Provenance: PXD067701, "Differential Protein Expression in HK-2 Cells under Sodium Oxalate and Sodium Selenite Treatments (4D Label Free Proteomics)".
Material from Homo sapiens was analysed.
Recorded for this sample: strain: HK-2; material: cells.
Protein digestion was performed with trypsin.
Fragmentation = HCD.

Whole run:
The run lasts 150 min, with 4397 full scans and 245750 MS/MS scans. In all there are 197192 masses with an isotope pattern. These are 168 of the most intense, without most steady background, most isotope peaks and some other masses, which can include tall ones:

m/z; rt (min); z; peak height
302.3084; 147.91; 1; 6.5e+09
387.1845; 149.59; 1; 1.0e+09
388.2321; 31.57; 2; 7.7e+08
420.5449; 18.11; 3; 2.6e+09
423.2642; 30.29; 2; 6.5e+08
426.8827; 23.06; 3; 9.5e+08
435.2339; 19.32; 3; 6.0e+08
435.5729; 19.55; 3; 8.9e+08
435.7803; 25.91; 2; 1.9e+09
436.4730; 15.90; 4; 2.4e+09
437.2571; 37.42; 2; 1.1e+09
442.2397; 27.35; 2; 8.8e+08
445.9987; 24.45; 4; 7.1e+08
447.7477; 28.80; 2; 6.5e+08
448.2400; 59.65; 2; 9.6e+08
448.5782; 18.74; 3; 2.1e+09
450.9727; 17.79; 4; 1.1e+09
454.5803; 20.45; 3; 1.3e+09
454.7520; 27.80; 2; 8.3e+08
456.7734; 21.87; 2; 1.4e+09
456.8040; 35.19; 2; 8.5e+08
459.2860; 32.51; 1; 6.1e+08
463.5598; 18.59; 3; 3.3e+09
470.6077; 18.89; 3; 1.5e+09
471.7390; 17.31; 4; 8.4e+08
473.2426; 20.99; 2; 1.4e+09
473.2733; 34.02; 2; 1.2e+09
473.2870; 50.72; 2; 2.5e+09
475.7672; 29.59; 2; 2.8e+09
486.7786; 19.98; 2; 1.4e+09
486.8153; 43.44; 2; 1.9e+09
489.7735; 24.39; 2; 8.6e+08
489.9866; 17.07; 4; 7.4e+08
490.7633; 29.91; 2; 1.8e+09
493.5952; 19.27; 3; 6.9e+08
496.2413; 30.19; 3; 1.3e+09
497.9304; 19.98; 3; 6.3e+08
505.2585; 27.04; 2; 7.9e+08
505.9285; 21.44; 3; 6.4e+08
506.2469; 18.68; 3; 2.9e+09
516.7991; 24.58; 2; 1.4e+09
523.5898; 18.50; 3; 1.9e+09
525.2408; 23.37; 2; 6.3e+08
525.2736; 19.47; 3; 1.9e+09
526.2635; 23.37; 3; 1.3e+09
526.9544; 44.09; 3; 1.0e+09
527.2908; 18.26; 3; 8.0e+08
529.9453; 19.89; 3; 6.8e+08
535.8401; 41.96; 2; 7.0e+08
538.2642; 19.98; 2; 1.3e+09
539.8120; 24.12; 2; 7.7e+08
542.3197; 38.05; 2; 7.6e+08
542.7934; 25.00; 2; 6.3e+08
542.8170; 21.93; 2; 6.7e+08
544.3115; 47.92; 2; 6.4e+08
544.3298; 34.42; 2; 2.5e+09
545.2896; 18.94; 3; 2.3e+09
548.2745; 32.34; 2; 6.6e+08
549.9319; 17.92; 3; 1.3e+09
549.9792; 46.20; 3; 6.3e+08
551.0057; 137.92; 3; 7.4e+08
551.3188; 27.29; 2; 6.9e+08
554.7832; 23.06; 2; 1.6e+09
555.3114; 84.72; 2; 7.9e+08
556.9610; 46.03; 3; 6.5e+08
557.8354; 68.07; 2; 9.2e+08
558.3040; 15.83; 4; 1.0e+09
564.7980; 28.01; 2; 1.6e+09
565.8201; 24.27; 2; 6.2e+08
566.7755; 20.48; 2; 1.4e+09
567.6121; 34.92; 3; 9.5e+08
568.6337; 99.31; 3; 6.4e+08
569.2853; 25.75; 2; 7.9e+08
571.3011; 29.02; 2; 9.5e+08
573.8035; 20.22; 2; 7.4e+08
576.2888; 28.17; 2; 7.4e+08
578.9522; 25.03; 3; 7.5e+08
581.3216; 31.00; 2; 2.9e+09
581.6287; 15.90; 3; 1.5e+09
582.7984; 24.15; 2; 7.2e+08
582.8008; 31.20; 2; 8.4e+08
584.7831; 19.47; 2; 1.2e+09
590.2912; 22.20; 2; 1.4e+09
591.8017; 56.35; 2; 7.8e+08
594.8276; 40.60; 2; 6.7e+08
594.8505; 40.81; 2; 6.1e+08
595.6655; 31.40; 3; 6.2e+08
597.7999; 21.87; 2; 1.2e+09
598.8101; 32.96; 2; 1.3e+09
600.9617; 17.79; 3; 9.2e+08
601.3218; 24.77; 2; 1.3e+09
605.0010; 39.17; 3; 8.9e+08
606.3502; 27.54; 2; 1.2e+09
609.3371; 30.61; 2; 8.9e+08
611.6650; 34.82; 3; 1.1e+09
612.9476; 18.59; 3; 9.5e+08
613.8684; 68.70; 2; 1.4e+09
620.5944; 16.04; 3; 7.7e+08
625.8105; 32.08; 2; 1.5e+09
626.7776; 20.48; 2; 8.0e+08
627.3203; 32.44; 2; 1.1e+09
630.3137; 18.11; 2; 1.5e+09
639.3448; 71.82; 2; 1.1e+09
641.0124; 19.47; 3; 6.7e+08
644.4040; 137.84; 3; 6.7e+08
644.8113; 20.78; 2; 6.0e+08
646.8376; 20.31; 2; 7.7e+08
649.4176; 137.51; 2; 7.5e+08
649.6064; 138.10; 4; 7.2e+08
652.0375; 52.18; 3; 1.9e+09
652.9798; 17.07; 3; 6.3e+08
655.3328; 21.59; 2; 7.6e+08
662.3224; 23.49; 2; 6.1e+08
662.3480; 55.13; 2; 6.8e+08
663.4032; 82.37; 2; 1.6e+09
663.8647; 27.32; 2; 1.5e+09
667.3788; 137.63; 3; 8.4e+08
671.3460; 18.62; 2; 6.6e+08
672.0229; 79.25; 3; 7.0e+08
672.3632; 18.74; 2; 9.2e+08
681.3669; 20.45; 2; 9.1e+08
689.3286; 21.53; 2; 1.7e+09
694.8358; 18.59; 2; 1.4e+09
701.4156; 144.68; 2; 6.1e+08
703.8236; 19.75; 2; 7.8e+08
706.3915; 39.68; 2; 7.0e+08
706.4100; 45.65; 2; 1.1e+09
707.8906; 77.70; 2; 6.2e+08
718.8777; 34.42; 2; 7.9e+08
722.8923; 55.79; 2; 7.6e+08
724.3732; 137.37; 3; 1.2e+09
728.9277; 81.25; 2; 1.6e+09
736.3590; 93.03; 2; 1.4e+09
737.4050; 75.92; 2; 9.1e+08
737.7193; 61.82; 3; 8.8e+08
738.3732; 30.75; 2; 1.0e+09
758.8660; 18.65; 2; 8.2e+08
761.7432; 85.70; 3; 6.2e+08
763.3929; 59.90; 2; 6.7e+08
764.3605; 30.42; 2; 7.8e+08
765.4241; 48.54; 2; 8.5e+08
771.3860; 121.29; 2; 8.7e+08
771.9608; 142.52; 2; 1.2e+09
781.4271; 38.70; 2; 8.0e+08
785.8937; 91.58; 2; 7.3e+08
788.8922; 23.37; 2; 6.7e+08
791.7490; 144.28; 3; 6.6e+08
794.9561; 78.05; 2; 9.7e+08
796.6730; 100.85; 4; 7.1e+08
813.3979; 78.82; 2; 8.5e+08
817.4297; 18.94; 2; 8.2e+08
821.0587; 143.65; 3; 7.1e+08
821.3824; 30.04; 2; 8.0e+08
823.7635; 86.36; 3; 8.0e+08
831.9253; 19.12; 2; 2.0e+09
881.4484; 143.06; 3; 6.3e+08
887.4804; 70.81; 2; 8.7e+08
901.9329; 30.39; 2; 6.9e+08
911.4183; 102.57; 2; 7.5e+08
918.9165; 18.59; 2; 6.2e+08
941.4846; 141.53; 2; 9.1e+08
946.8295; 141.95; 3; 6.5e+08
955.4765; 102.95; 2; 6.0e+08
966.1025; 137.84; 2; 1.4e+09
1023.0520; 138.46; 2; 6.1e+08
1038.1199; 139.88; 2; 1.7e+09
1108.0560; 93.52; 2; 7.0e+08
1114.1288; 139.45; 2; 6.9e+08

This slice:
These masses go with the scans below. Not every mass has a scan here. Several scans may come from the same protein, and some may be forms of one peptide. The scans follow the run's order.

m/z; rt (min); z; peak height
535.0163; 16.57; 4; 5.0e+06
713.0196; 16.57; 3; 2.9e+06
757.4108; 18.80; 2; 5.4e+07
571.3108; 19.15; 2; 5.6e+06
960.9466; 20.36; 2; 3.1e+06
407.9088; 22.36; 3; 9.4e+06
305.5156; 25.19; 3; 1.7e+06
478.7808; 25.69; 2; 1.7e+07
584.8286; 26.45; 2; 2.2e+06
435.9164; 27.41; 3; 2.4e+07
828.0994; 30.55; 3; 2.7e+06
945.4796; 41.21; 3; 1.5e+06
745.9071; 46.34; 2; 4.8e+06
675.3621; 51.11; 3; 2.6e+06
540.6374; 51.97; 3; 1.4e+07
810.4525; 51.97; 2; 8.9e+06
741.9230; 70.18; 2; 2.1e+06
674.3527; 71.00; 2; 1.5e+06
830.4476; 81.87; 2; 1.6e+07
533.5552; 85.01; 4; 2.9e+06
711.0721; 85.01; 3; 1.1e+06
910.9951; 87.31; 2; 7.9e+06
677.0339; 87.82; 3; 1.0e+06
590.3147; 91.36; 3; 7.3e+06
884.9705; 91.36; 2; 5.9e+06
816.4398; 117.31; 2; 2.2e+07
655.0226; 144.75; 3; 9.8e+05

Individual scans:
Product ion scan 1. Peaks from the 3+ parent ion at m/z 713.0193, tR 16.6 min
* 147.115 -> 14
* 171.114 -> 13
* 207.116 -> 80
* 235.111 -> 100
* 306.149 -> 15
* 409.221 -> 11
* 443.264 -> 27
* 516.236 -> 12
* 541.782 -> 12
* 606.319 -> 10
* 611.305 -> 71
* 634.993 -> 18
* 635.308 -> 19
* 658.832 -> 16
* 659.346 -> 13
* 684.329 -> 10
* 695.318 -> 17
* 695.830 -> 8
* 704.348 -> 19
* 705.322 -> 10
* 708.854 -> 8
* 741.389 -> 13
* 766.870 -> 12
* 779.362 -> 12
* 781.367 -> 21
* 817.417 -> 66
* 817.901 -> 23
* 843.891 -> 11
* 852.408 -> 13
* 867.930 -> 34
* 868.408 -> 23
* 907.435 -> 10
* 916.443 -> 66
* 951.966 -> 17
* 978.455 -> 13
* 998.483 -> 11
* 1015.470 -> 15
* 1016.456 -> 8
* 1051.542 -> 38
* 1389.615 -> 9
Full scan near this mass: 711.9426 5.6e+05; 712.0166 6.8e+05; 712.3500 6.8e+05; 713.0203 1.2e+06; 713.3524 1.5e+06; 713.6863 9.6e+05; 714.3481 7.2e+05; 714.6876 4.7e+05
Ions assigned: y1 (147.115), a2 (207.116), b2 (235.111), b3 (306.149), y7++ (409.221), y4 (443.264), internal-PTTTD (516.236), y5 (606.319), y16+++ (611.305), y11++ (658.832), y13++ (766.870), y7 (817.417), y15++ (867.930), y16-H2O++ (907.435), y16++ (916.443), y17++ (951.966), y9 (1051.542)
Peptide call: AYAPTTTDHQPHPNYPAQK
How sure: 0.99
Runners-up: -
From: Isoform 8 of MYND-type zinc finger-containing chromatin reader ZMYND8 (ZMYND8, Q9ULU4-8) (or a close relative)

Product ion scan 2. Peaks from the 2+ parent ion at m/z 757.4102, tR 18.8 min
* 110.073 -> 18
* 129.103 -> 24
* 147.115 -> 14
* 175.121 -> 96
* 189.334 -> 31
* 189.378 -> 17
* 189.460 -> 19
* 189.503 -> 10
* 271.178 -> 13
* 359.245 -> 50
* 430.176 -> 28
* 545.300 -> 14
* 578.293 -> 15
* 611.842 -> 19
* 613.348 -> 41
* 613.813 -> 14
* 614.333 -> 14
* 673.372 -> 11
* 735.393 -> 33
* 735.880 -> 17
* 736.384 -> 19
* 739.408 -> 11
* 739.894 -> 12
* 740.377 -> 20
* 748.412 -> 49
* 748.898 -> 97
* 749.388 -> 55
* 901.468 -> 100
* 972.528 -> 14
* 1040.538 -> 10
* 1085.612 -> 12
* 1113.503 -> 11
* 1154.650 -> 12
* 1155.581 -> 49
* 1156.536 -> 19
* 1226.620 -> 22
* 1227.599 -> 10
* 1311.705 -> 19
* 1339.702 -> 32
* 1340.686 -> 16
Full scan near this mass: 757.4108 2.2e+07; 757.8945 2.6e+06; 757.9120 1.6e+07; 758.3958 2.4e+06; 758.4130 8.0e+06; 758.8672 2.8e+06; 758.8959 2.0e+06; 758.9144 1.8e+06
Ions assigned: no ion series assigned
Peptide call: unidentified

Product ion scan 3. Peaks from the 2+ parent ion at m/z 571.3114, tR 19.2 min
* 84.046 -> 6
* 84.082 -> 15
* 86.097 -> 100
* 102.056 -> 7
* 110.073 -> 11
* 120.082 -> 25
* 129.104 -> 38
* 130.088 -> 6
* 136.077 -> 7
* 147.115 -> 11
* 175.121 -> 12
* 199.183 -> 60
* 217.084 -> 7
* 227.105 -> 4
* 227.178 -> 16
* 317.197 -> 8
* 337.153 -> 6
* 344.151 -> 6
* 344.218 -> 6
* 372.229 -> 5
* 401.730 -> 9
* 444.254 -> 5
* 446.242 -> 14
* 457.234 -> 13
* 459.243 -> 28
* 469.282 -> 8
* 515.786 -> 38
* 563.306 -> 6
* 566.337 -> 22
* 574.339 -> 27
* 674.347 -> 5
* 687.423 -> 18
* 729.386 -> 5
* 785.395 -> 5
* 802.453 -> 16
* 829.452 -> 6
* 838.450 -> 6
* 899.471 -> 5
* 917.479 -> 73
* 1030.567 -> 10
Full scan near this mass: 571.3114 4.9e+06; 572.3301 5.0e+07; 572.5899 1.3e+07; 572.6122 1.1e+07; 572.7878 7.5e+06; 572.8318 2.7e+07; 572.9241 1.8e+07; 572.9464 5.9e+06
Ions assigned: imm. Q-NH3 (84.046), imm. K-NH3 (84.082), imm. F (120.082), a2 (129.104), y1-NH3 (130.088), y1 (147.115), y3 (372.229), y4 (469.282), y5 (566.337), y8 (838.450)
Peptide call: VGFGNTPPPQK
How sure: 0.95
Runners-up: -
From: ADP-ribosylation factor GTPase-activating protein 1 (ARFGAP1, Q8N6T3)

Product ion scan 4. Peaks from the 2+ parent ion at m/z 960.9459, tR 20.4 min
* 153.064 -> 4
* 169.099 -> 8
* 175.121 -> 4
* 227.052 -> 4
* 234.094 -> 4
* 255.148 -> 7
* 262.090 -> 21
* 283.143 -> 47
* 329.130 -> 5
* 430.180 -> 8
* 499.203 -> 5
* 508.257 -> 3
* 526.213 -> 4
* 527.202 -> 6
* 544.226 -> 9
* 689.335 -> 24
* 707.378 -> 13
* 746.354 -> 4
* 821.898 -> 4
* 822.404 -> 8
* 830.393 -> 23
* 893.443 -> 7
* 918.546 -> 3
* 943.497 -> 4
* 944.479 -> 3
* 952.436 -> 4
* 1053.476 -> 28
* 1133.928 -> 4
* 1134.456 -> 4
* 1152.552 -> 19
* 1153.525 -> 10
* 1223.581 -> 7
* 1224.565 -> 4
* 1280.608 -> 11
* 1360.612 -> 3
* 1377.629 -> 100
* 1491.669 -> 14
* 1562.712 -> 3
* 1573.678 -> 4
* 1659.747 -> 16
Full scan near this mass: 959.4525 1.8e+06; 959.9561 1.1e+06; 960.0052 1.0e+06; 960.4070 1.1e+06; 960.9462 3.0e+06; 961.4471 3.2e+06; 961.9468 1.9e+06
Ions assigned: internal-PA (169.099), y1 (175.121), a2 (234.094), b2 (262.090), internal-PAN (283.143), internal-C(+57.02)PA (329.130), b4 (430.180), internal-PANPGA (508.257), b5-H2O (526.213), b5-NH3 (527.202), b5 (544.226), y14++ (689.335), y7 (707.378), y15++ (746.354), y17-NH3++ (821.898), y8 (822.404), y17++ (830.393), y9 (893.443), prec-NH3++ (952.436), y10 (1053.476), y11 (1152.552), y12 (1223.581), y13 (1280.608), y14-NH3 (1360.612), y16 (1562.712), b17 (1659.747)
Peptide call: TC(+57.02)PANPGAVC(+57.02)ADSTSGLSR
How sure: 0.99
Runners-up: -
From: Solute carrier organic anion transporter family member 4A1 (SLCO4A1, Q96BD0)

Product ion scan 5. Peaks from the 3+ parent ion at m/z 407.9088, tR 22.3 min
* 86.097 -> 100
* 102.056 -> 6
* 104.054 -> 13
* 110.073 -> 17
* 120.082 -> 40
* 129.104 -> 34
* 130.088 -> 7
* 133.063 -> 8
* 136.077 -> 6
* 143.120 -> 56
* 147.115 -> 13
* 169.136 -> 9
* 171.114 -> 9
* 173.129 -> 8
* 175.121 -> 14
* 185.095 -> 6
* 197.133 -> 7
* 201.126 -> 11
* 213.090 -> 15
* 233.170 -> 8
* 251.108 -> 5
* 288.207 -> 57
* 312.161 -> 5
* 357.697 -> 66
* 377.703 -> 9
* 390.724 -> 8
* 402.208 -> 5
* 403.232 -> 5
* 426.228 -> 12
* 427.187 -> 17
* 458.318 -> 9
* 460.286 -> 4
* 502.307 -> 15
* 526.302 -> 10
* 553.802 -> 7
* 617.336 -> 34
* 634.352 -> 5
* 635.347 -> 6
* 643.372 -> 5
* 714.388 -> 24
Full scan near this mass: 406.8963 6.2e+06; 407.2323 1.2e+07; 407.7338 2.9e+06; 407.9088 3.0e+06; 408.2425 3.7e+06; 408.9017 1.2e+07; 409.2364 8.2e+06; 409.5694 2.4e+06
Ions assigned: imm. L/I (86.097), imm. H (110.073), y1 (133.063), a2 (143.120), b2 (171.114), y7++ (390.724), y4 (402.208), y10++ (526.302), y6 (643.372)
Peptide call: GIGTLHLKPTAN
How sure: 0.50
Runners-up: other (confidence 0.50)
From: Nuclear pore complex protein Nup50 (NUP50, Q9UKX7), if the peptide is right

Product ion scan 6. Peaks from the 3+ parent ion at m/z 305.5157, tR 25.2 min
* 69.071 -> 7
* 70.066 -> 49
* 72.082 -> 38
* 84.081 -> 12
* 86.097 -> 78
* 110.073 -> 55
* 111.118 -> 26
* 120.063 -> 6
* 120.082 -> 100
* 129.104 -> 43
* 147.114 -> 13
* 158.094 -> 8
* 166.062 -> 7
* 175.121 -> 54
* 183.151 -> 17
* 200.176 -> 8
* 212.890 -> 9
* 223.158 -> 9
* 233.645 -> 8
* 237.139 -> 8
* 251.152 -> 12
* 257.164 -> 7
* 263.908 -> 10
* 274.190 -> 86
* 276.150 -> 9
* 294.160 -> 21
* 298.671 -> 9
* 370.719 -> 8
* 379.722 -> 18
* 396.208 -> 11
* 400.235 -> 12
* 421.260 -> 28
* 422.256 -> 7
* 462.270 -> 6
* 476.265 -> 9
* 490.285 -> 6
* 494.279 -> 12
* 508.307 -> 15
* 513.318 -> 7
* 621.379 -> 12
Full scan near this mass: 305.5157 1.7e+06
Ions assigned: imm. V (72.082), imm. L/I (86.097), imm. H (110.073), imm. F (120.082), a2 (129.104), y1-NH3 (158.094), y1 (175.121), internal-HL-CO (223.158), internal-VH (237.139), internal-HL (251.152), y2-NH3 (257.164), y2 (274.190), b3-H2O (276.150), b3 (294.160), y6-H2O++ (370.719), y6++ (379.722), y3 (421.260), b5-H2O (476.265), y4-H2O (490.285), b5 (494.279), y5 (621.379)
Peptide call: GVHLSFVR
How sure: 0.99
Runners-up: -
From: ADP-ribosylation factor GTPase-activating protein 1 (ARFGAP1, Q8N6T3)

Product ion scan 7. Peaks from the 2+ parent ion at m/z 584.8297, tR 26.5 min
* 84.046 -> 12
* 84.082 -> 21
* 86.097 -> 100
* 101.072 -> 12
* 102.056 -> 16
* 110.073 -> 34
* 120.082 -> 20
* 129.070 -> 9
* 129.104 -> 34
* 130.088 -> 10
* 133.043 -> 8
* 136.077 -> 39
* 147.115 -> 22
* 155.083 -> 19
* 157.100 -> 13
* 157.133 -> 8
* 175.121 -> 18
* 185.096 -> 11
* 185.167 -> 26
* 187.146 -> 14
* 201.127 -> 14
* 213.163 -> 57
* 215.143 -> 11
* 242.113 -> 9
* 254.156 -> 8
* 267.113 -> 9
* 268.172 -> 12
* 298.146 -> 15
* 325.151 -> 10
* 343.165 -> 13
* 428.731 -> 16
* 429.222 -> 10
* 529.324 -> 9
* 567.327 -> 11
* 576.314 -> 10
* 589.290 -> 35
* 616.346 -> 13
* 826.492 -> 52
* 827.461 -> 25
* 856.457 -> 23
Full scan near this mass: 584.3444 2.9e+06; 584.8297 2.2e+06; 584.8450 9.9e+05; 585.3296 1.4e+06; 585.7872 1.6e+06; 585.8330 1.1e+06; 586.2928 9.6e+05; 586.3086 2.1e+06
Ions assigned: imm. L/I (86.097), a2 (157.100), y1 (175.121), b2 (185.096), b3 (242.113), b4-H2O (325.151), b4 (343.165), y5 (529.324), prec-NH3++ (576.314), y6 (616.346), y8 (826.492)
Peptide call: SPGTPLSPGSLR
How sure: 0.65
Runners-up: other (confidence 0.35)
From: Solute carrier organic anion transporter family member 4A1 (SLCO4A1, Q96BD0), if the peptide is right

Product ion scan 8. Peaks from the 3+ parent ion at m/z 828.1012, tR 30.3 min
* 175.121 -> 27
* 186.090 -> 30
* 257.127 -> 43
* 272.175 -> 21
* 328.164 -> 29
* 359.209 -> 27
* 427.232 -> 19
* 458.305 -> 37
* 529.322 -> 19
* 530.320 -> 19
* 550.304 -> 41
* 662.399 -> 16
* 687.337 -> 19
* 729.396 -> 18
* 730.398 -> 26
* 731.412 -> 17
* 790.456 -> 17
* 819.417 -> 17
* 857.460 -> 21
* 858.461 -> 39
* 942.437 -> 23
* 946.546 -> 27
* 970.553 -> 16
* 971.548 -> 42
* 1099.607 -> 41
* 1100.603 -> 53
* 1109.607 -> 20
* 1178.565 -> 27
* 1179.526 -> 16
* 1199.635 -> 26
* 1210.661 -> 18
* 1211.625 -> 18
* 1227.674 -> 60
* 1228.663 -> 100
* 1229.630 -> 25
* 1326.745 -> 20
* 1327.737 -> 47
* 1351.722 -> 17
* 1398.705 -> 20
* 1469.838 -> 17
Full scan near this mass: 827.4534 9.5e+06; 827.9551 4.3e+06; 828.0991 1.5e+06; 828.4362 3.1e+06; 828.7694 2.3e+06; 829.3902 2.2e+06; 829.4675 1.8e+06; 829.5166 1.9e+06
Ions assigned: no ion series assigned
Peptide call: no reliable match

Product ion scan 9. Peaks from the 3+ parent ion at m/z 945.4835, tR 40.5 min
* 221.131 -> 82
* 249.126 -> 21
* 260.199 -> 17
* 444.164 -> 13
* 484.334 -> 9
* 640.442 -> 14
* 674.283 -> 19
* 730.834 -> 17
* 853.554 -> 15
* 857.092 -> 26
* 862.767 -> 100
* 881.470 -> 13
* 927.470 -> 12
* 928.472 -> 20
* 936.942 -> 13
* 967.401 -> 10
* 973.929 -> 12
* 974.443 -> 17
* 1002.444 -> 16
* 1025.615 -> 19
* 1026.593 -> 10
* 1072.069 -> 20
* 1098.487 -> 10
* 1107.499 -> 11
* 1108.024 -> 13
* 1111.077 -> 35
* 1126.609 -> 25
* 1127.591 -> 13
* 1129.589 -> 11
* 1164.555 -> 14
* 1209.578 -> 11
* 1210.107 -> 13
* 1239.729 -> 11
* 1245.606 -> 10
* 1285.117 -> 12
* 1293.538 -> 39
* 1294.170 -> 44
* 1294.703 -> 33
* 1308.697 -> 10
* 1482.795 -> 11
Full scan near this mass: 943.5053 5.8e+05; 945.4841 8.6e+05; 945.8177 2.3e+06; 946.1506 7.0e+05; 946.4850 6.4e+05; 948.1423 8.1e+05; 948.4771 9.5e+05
Ions assigned: a2 (221.131), b2 (249.126), y2 (260.199), y6 (640.442), y8 (853.554), y24+++ (862.767), y10 (1025.615), y20++ (1072.069), y21++ (1129.589), y22++ (1209.578), y12 (1239.729), y24-NH3++ (1285.117), y14 (1482.795)
Peptide call: TFPAC(+57.02)DGSHNKHNELTGDNVGPLILK
How sure: 0.90
Runners-up: -
From: CDGSH iron-sulfur domain-containing protein 2 (CISD2, Q8N5K1)

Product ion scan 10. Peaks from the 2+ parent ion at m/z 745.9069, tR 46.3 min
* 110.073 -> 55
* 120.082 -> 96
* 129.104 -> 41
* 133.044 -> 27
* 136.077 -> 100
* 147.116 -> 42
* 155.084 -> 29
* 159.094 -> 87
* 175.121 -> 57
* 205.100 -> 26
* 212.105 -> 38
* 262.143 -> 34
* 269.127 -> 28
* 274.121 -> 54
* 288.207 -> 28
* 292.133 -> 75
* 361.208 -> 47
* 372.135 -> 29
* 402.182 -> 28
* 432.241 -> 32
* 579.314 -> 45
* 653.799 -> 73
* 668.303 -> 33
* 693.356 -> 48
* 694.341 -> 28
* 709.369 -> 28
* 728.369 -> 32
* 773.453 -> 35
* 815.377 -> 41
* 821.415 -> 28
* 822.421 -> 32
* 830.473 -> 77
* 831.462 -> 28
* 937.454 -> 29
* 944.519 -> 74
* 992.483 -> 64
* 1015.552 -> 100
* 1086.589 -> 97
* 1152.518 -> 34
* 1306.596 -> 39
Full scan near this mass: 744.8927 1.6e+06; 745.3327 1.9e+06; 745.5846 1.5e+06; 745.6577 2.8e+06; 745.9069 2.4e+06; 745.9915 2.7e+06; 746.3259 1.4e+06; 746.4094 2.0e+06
Ions assigned: imm. F (120.082), y1-H2O (129.104), y1 (147.116), b2 (205.100), y2 (262.143), internal-NGP (269.127), b3-H2O (274.121), b3 (292.133), y3 (361.208), y7 (773.453), y8 (830.473), y9 (944.519), y10 (1015.552), y11 (1086.589)
Peptide call: FGSLAANGPTTLVDK
How sure: 0.99
Runners-up: -
From: Nuclear pore complex protein Nup50 (NUP50, Q9UKX7)

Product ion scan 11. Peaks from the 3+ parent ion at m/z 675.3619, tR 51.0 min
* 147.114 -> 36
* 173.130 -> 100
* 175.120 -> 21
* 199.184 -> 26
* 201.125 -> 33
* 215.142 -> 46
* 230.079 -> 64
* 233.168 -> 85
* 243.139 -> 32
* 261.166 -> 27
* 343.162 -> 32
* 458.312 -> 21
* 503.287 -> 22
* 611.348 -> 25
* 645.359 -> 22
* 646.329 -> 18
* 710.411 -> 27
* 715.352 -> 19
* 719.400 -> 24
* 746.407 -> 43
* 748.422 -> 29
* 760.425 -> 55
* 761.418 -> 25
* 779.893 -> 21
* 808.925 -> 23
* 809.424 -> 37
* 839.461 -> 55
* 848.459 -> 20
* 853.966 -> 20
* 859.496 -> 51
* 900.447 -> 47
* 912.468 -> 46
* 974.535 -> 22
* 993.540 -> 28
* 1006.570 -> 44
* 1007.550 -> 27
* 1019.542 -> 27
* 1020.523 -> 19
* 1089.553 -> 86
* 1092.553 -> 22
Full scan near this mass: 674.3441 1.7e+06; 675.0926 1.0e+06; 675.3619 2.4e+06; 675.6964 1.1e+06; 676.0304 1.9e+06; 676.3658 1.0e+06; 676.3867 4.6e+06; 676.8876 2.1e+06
Ions assigned: a2 (173.130), y1 (175.120), b2 (201.125), y17++ (912.468), y9 (1019.542)
Peptide call: TVGATVEFTVGDKPVSNFR
How sure: 0.60
Runners-up: other (confidence 0.40)
From: Protein unc-119 homolog B (UNC119B, A6NIH7), if the peptide is right

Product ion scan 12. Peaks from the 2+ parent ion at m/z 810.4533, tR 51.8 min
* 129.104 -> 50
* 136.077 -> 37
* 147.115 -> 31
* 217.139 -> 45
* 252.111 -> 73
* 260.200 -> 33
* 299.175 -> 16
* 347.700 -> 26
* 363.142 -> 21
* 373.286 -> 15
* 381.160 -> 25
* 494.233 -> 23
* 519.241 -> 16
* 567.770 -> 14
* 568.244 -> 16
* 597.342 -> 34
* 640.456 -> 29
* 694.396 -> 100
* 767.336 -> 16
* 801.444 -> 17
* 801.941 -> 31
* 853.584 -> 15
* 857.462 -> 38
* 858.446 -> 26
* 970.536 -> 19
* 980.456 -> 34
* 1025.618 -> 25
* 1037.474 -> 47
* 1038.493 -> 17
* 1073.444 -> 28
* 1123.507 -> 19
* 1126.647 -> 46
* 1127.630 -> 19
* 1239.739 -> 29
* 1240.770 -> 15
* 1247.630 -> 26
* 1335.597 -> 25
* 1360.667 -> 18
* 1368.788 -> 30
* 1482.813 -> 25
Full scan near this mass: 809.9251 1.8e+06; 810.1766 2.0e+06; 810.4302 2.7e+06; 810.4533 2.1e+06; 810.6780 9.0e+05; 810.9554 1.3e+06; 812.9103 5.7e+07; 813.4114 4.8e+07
Relative to scan 9, the neutral mass is about 1214.54 Da lighter. Recurring here: that scan's y2, y6, y10, y12 and y14.
Ions assigned: y1-H2O (129.104), y1 (147.115), b2 (252.111), y2 (260.200), b3-H2O (363.142), y3 (373.286), b3 (381.160), b4 (494.233), b10++ (519.241), b11++ (567.770), y6 (640.456), b7 (767.336), prec-H2O++ (801.444), prec-NH3++ (801.941), b9 (980.456), y10 (1025.618), b10 (1037.474), y11 (1126.647), y12 (1239.739), b12 (1247.630), y13 (1368.788), y14 (1482.813)
Peptide call: HNELTGDNVGPLILK
How sure: 0.99
Runners-up: -
From: CDGSH iron-sulfur domain-containing protein 2 (CISD2, Q8N5K1)

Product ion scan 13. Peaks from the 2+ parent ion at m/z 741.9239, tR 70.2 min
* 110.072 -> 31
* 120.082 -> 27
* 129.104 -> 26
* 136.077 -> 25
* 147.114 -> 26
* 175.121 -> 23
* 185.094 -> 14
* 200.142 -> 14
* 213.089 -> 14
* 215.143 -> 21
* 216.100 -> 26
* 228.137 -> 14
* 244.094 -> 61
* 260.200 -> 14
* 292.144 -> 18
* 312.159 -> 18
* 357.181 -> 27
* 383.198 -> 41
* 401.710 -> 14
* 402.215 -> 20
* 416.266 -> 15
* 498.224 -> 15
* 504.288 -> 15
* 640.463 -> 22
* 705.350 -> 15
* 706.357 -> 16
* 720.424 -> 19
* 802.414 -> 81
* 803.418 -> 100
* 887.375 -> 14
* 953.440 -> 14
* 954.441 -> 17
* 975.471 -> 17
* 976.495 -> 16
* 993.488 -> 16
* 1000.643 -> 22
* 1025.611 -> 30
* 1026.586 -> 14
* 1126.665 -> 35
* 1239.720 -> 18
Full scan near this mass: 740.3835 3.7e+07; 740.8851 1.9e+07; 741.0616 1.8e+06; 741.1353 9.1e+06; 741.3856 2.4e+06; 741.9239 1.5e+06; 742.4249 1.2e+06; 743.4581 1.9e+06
Against scan 12, the neutral mass is about 137.06 Da lighter. The peaks in common include scan 12's y1, y2, y10, y11 and y12. Moved by the same mass: scan 12's b3 to 244.094 (b2 here), b4 to 357.181 (b3 here).
Ions assigned: y1-H2O (129.104), y1 (147.114), a2 (216.100), b2 (244.094), y2 (260.200), b3 (357.181), b5-NH3 (498.224), y10 (1025.611), y11 (1126.665), y12 (1239.720)
Peptide call: NELTGDNVGPLILK
How sure: 0.75
Runners-up: other (confidence 0.25)
From: CDGSH iron-sulfur domain-containing protein 2 (CISD2, Q8N5K1), if the peptide is right

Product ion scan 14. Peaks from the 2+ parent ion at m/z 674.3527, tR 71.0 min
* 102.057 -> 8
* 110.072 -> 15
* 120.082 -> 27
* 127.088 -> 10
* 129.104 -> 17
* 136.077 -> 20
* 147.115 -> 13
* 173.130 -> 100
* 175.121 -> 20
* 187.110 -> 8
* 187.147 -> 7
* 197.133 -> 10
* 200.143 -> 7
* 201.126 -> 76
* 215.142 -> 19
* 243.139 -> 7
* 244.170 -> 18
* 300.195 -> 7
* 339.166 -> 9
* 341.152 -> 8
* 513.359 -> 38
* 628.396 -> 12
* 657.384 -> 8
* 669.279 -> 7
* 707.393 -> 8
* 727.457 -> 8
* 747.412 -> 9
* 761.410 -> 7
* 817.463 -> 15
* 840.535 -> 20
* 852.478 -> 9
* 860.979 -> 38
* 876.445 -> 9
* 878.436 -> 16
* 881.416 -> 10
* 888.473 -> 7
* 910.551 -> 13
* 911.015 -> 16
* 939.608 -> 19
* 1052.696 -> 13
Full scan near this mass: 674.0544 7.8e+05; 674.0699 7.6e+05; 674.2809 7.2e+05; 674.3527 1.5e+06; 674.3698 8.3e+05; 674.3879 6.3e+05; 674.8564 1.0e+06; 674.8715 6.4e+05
Ions assigned: a1 (102.057), y1-H2O (129.104), y1 (147.115), a2 (215.142), b3-H2O (339.166), y7 (878.436)
Peptide call: EINIEDLC(+57.02)LTK
How sure: 0.55
Runners-up: other (confidence 0.45)
From: CDGSH iron-sulfur domain-containing protein 2 (CISD2, Q8N5K1), if the peptide is right

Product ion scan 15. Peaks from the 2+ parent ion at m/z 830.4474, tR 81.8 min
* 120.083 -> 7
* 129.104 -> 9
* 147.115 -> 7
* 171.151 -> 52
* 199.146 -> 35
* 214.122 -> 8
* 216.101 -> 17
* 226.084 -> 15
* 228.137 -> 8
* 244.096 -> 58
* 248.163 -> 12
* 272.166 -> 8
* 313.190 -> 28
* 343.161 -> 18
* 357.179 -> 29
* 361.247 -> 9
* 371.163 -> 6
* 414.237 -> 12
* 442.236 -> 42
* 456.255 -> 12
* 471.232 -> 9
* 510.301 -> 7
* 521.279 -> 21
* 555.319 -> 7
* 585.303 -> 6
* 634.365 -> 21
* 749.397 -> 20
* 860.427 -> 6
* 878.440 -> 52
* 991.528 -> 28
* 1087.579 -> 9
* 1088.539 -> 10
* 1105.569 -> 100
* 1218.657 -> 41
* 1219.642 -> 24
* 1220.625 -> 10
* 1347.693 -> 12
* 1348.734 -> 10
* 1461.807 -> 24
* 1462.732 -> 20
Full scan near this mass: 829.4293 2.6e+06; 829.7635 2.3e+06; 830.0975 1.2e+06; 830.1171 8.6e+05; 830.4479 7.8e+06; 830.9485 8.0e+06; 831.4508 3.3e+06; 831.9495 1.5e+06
Ions assigned: y1-H2O (129.104), y1 (147.115), a2 (171.151), b2 (199.146), internal-VN (214.122), internal-NE-CO (216.101), internal-NE-H2O (226.084), internal-IN (228.137), internal-NE (244.096), y2 (248.163), b3 (313.190), internal-NEI (357.179), y3 (361.247), a4 (414.237), b4 (442.236), y4 (521.279), b5 (555.319), y5 (634.365), y6 (749.397), y7-H2O (860.427), y7 (878.440), y8 (991.528), y9-NH3 (1088.539), y9 (1105.569), y10 (1218.657), y11 (1347.693)
Peptide call: VVNEINIEDLC(+57.02)LTK
How sure: 0.99
Runners-up: -
From: CDGSH iron-sulfur domain-containing protein 2 (CISD2, Q8N5K1)

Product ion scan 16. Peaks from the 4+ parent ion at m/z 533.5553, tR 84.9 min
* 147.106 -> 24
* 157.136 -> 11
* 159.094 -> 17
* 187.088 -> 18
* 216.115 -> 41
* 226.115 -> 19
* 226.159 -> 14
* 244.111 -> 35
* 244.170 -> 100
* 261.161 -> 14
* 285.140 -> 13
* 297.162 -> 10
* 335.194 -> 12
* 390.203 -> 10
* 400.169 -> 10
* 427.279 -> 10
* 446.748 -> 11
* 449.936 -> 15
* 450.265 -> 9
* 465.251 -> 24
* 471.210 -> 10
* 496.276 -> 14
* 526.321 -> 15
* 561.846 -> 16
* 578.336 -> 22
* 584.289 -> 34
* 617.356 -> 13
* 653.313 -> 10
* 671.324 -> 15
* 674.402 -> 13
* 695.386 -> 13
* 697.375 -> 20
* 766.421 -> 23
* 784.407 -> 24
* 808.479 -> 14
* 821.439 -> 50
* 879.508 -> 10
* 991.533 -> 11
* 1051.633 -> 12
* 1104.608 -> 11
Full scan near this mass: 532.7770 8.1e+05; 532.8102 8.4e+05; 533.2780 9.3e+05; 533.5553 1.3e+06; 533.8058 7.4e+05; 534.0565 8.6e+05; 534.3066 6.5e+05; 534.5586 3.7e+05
Ions assigned: a2 (157.136), y2-H2O (226.159), y2 (244.170), internal-PQA (297.162), y7++ (427.279), y12+++ (449.936), y9++ (526.321), y10++ (561.846), b5 (584.289), y11-NH3++ (617.356), y12++ (674.402), b6 (697.375), b7 (784.407), y9 (1051.633)
Peptide call: LAFHDISPQAPTHFLVIPK
How sure: 0.90
Runners-up: -
From: Adenosine 5'-monophosphoramidase HINT1 (HINT1, P49773)

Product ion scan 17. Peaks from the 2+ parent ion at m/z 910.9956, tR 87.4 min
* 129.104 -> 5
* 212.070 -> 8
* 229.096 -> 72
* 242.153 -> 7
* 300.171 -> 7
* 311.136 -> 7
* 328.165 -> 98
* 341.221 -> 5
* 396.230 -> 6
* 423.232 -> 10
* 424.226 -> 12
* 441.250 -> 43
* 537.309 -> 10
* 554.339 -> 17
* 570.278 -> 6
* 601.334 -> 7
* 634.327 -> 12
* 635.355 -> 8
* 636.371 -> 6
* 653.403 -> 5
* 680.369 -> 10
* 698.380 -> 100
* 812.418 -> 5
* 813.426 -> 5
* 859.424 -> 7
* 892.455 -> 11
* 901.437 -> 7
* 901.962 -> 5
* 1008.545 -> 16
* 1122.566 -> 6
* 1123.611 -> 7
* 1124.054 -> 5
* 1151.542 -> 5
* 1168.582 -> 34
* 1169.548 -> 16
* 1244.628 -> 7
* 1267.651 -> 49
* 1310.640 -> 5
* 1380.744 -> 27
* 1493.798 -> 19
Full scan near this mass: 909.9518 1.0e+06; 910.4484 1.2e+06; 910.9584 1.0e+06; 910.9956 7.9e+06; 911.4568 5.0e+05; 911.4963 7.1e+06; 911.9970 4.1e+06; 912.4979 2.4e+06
Ions assigned: y1-H2O (129.104), b2-NH3 (212.070), b2 (229.096), a3 (300.171), b3-NH3 (311.136), b3 (328.165), b4-NH3 (424.226), b4 (441.250), b5-NH3 (537.309), b5 (554.339), y5 (601.334), y11++ (634.327), b6-NH3 (636.371), b6 (653.403), y6-H2O (680.369), y6 (698.380), y7 (812.418), b7 (813.426), y8-NH3 (892.455), y9 (1008.545), b10 (1123.611), y10-NH3 (1151.542), y10 (1168.582), y11 (1267.651), y12 (1380.744), y13 (1493.798)
Peptide call: NNVLIVC(+57.02)VPNPPIDEK
How sure: 0.99
Runners-up: -
From: Nuclear pore complex protein Nup50 (NUP50, Q9UKX7)

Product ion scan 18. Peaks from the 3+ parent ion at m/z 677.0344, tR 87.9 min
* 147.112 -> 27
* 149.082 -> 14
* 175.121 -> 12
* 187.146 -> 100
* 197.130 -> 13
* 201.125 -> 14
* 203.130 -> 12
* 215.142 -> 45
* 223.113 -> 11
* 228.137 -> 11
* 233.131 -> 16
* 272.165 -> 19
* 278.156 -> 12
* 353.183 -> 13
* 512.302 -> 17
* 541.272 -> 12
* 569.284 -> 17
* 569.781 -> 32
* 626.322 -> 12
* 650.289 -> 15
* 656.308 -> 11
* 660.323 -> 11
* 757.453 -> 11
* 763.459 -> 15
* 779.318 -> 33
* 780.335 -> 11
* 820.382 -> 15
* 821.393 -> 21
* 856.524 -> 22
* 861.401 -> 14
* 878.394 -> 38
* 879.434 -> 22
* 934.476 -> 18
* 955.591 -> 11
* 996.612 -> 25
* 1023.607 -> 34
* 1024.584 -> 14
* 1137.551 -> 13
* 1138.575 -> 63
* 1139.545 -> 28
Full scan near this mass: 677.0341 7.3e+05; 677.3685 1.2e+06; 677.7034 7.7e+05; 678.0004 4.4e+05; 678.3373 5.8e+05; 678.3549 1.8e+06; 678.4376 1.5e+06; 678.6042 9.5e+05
Ions assigned: y1 (147.112), y9++ (512.302), b5 (650.289), y7 (763.459), b6 (779.318), b7 (878.394), y9 (1023.607)
Peptide call: C(+57.02)LQHQ(-17.03)EVKPYTLALAFK
How sure: 0.15
Runners-up: C(+57.02)LQ(-17.03)HQEVKPYTLALAFK (confidence 0.15); other (confidence 0.70)
These differ only in where the modification sits.
From: 5-formyltetrahydrofolate cyclo-ligase (MTHFS, P49914), if the peptide is right

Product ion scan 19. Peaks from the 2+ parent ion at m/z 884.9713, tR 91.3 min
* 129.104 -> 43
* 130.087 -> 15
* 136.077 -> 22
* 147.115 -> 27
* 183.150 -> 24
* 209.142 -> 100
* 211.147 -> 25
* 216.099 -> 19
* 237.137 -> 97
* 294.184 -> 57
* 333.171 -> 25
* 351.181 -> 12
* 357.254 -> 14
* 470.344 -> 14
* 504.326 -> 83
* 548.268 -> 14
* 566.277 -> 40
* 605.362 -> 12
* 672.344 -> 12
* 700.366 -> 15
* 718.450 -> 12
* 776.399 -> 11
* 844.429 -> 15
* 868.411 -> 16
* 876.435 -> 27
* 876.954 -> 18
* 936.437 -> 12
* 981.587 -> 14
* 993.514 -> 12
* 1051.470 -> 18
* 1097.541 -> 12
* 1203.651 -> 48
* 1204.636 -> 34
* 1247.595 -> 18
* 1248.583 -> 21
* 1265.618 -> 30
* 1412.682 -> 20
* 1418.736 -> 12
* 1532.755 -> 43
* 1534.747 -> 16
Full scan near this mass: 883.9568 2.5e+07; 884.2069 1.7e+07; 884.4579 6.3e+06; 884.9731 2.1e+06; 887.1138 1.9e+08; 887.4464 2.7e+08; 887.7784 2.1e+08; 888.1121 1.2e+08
Ions assigned: y1-H2O (129.104), y1-NH3 (130.087), y1 (147.115), internal-PL-CO (183.150), a2 (209.142), internal-PL (211.147), internal-NT (216.099), b2 (237.137), y2 (294.184), b3-H2O (333.171), b3 (351.181), y4 (504.326), b5-H2O (548.268), b5 (566.277), y5 (605.362), y6 (718.450), b7 (776.399), prec-NH3++ (876.435), b8 (936.437), y8 (993.514), b9 (1051.470), y10 (1203.651), b11-H2O (1247.595), b11-NH3 (1248.583), b11 (1265.618), y12 (1418.736), y13 (1532.755)
Peptide call: HVNTNPLC(+57.02)DLTPIFK
How sure: 0.99
Runners-up: -
From: Nuclear pore complex protein Nup50 (NUP50, Q9UKX7)

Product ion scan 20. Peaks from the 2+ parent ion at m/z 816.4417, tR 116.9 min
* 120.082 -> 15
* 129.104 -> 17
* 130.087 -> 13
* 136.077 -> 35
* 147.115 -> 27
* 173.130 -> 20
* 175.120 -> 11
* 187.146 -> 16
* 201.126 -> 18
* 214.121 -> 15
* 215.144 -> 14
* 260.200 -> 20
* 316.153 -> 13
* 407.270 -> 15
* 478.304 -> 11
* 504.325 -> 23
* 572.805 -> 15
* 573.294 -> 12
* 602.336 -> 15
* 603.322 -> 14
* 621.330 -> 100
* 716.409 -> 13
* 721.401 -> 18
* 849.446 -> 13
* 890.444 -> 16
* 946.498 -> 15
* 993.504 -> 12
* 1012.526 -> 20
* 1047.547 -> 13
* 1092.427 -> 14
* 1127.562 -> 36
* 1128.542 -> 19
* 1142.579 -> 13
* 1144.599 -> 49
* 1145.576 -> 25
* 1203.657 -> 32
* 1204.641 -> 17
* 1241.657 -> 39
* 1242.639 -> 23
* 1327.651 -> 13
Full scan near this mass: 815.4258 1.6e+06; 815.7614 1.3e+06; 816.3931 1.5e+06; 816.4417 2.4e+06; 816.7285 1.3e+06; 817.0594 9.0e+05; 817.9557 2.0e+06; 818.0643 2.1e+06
Relative to scan 19, this peptide measures about 137.06 Da lighter. The peaks in common include that scan's y1, y4 and y10. Shifted by that mass: that scan's b3 to 214.121 (b2 here), b11 to 1128.542 (b10 here).
Ions assigned: imm. F (120.082), y1-H2O (129.104), y1-NH3 (130.087), y1 (147.115), b2 (214.121), y3 (407.270), y4 (504.325), y10++ (602.336), b10 (1128.542), y10 (1203.657)
Peptide call: VNTNPLC(+57.02)DLTPIFK
How sure: 0.75
Runners-up: other (confidence 0.25)
From: Nuclear pore complex protein Nup50 (NUP50, Q9UKX7), if the peptide is right

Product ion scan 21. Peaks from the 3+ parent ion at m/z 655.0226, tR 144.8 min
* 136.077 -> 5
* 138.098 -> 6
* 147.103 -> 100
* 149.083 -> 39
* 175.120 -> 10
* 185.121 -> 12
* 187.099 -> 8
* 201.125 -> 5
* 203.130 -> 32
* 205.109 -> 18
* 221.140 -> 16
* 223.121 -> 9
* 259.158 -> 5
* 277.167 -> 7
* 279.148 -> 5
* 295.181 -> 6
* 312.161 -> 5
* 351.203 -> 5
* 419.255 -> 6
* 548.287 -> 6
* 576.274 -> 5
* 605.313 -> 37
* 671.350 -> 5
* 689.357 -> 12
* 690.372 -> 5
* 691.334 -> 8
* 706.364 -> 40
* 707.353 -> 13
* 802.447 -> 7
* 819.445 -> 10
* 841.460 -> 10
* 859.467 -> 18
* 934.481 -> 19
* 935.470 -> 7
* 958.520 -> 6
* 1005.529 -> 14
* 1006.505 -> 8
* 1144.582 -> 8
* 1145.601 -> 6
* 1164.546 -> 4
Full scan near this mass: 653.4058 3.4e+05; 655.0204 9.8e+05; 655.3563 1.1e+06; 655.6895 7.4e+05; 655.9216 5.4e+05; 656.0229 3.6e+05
Ions assigned: imm. Y (136.077), y1 (175.120), internal-PVD (312.161), y3 (419.255), y4 (548.287), b5 (576.274), y5 (605.313), b6-H2O (671.350), b6 (689.357), y6 (706.364), b7 (802.447), y7 (819.445), b8-H2O (841.460), b8 (859.467), y8 (934.481), b9 (958.520), y9 (1005.529), b11 (1144.582)
Peptide call: TPVDYLLGVADLTGELMR
How sure: 0.99
Runners-up: -
From: Translin-associated protein X (TSNAX, Q99598)

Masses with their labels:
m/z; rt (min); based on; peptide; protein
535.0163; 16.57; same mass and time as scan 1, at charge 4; AYAPTTTDHQPHPNYPAQK; ZMYND8 (or a close relative)
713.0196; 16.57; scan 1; AYAPTTTDHQPHPNYPAQK; ZMYND8 (or a close relative)
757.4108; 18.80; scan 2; unassigned; -
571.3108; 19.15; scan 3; VGFGNTPPPQK; ARFGAP1
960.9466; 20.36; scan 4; TC(+57.02)PANPGAVC(+57.02)ADSTSGLSR; SLCO4A1
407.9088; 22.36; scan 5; GIGTLHLKPTAN (only a guess); NUP50, if the peptide is right
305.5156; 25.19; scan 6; GVHLSFVR; ARFGAP1
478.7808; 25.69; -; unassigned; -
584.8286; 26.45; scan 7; SPGTPLSPGSLR (uncertain); SLCO4A1, if the peptide is right
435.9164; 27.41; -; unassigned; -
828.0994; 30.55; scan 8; unassigned; -
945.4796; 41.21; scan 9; TFPAC(+57.02)DGSHNKHNELTGDNVGPLILK; CISD2
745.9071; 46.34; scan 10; FGSLAANGPTTLVDK; NUP50
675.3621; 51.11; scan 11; TVGATVEFTVGDKPVSNFR (uncertain); UNC119B, if the peptide is right
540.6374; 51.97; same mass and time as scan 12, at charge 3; HNELTGDNVGPLILK; CISD2
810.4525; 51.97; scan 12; HNELTGDNVGPLILK; CISD2
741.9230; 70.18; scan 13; NELTGDNVGPLILK (uncertain); CISD2, if the peptide is right
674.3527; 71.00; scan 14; EINIEDLC(+57.02)LTK (uncertain); CISD2, if the peptide is right
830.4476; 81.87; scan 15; VVNEINIEDLC(+57.02)LTK; CISD2
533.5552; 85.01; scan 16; LAFHDISPQAPTHFLVIPK; HINT1
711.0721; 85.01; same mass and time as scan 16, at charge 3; LAFHDISPQAPTHFLVIPK; HINT1
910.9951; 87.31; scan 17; NNVLIVC(+57.02)VPNPPIDEK; NUP50
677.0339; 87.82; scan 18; C(+57.02)LQHQ(-17.03)EVKPYTLALAFK (only a guess); MTHFS, if the peptide is right
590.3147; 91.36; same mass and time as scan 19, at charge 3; HVNTNPLC(+57.02)DLTPIFK; NUP50
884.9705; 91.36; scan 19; HVNTNPLC(+57.02)DLTPIFK; NUP50
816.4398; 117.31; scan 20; VNTNPLC(+57.02)DLTPIFK (uncertain); NUP50, if the peptide is right
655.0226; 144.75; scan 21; TPVDYLLGVADLTGELMR; TSNAX

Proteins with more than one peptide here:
- Scans 3 and 6: 2 peptides of ADP-ribosylation factor GTPase-activating protein 1 (ARFGAP1, Q8N6T3). These scans cover residues 53-60 and 184-194 of its 406 residues.
- Scans 9, 12 and 15: 3 peptides of CDGSH iron-sulfur domain-containing protein 2 (CISD2, Q8N5K1). These scans cover residues 82-95 and 106-131 of its 135 residues. Scans 13 and 14 may belong here too.
- Scans 10, 17 and 19: 3 peptides of Nuclear pore complex protein Nup50 (NUP50, Q9UKX7). These scans cover residues 113-127, 174-188 and 422-437 of its 468 residues. Scans 5 and 20 may belong here too.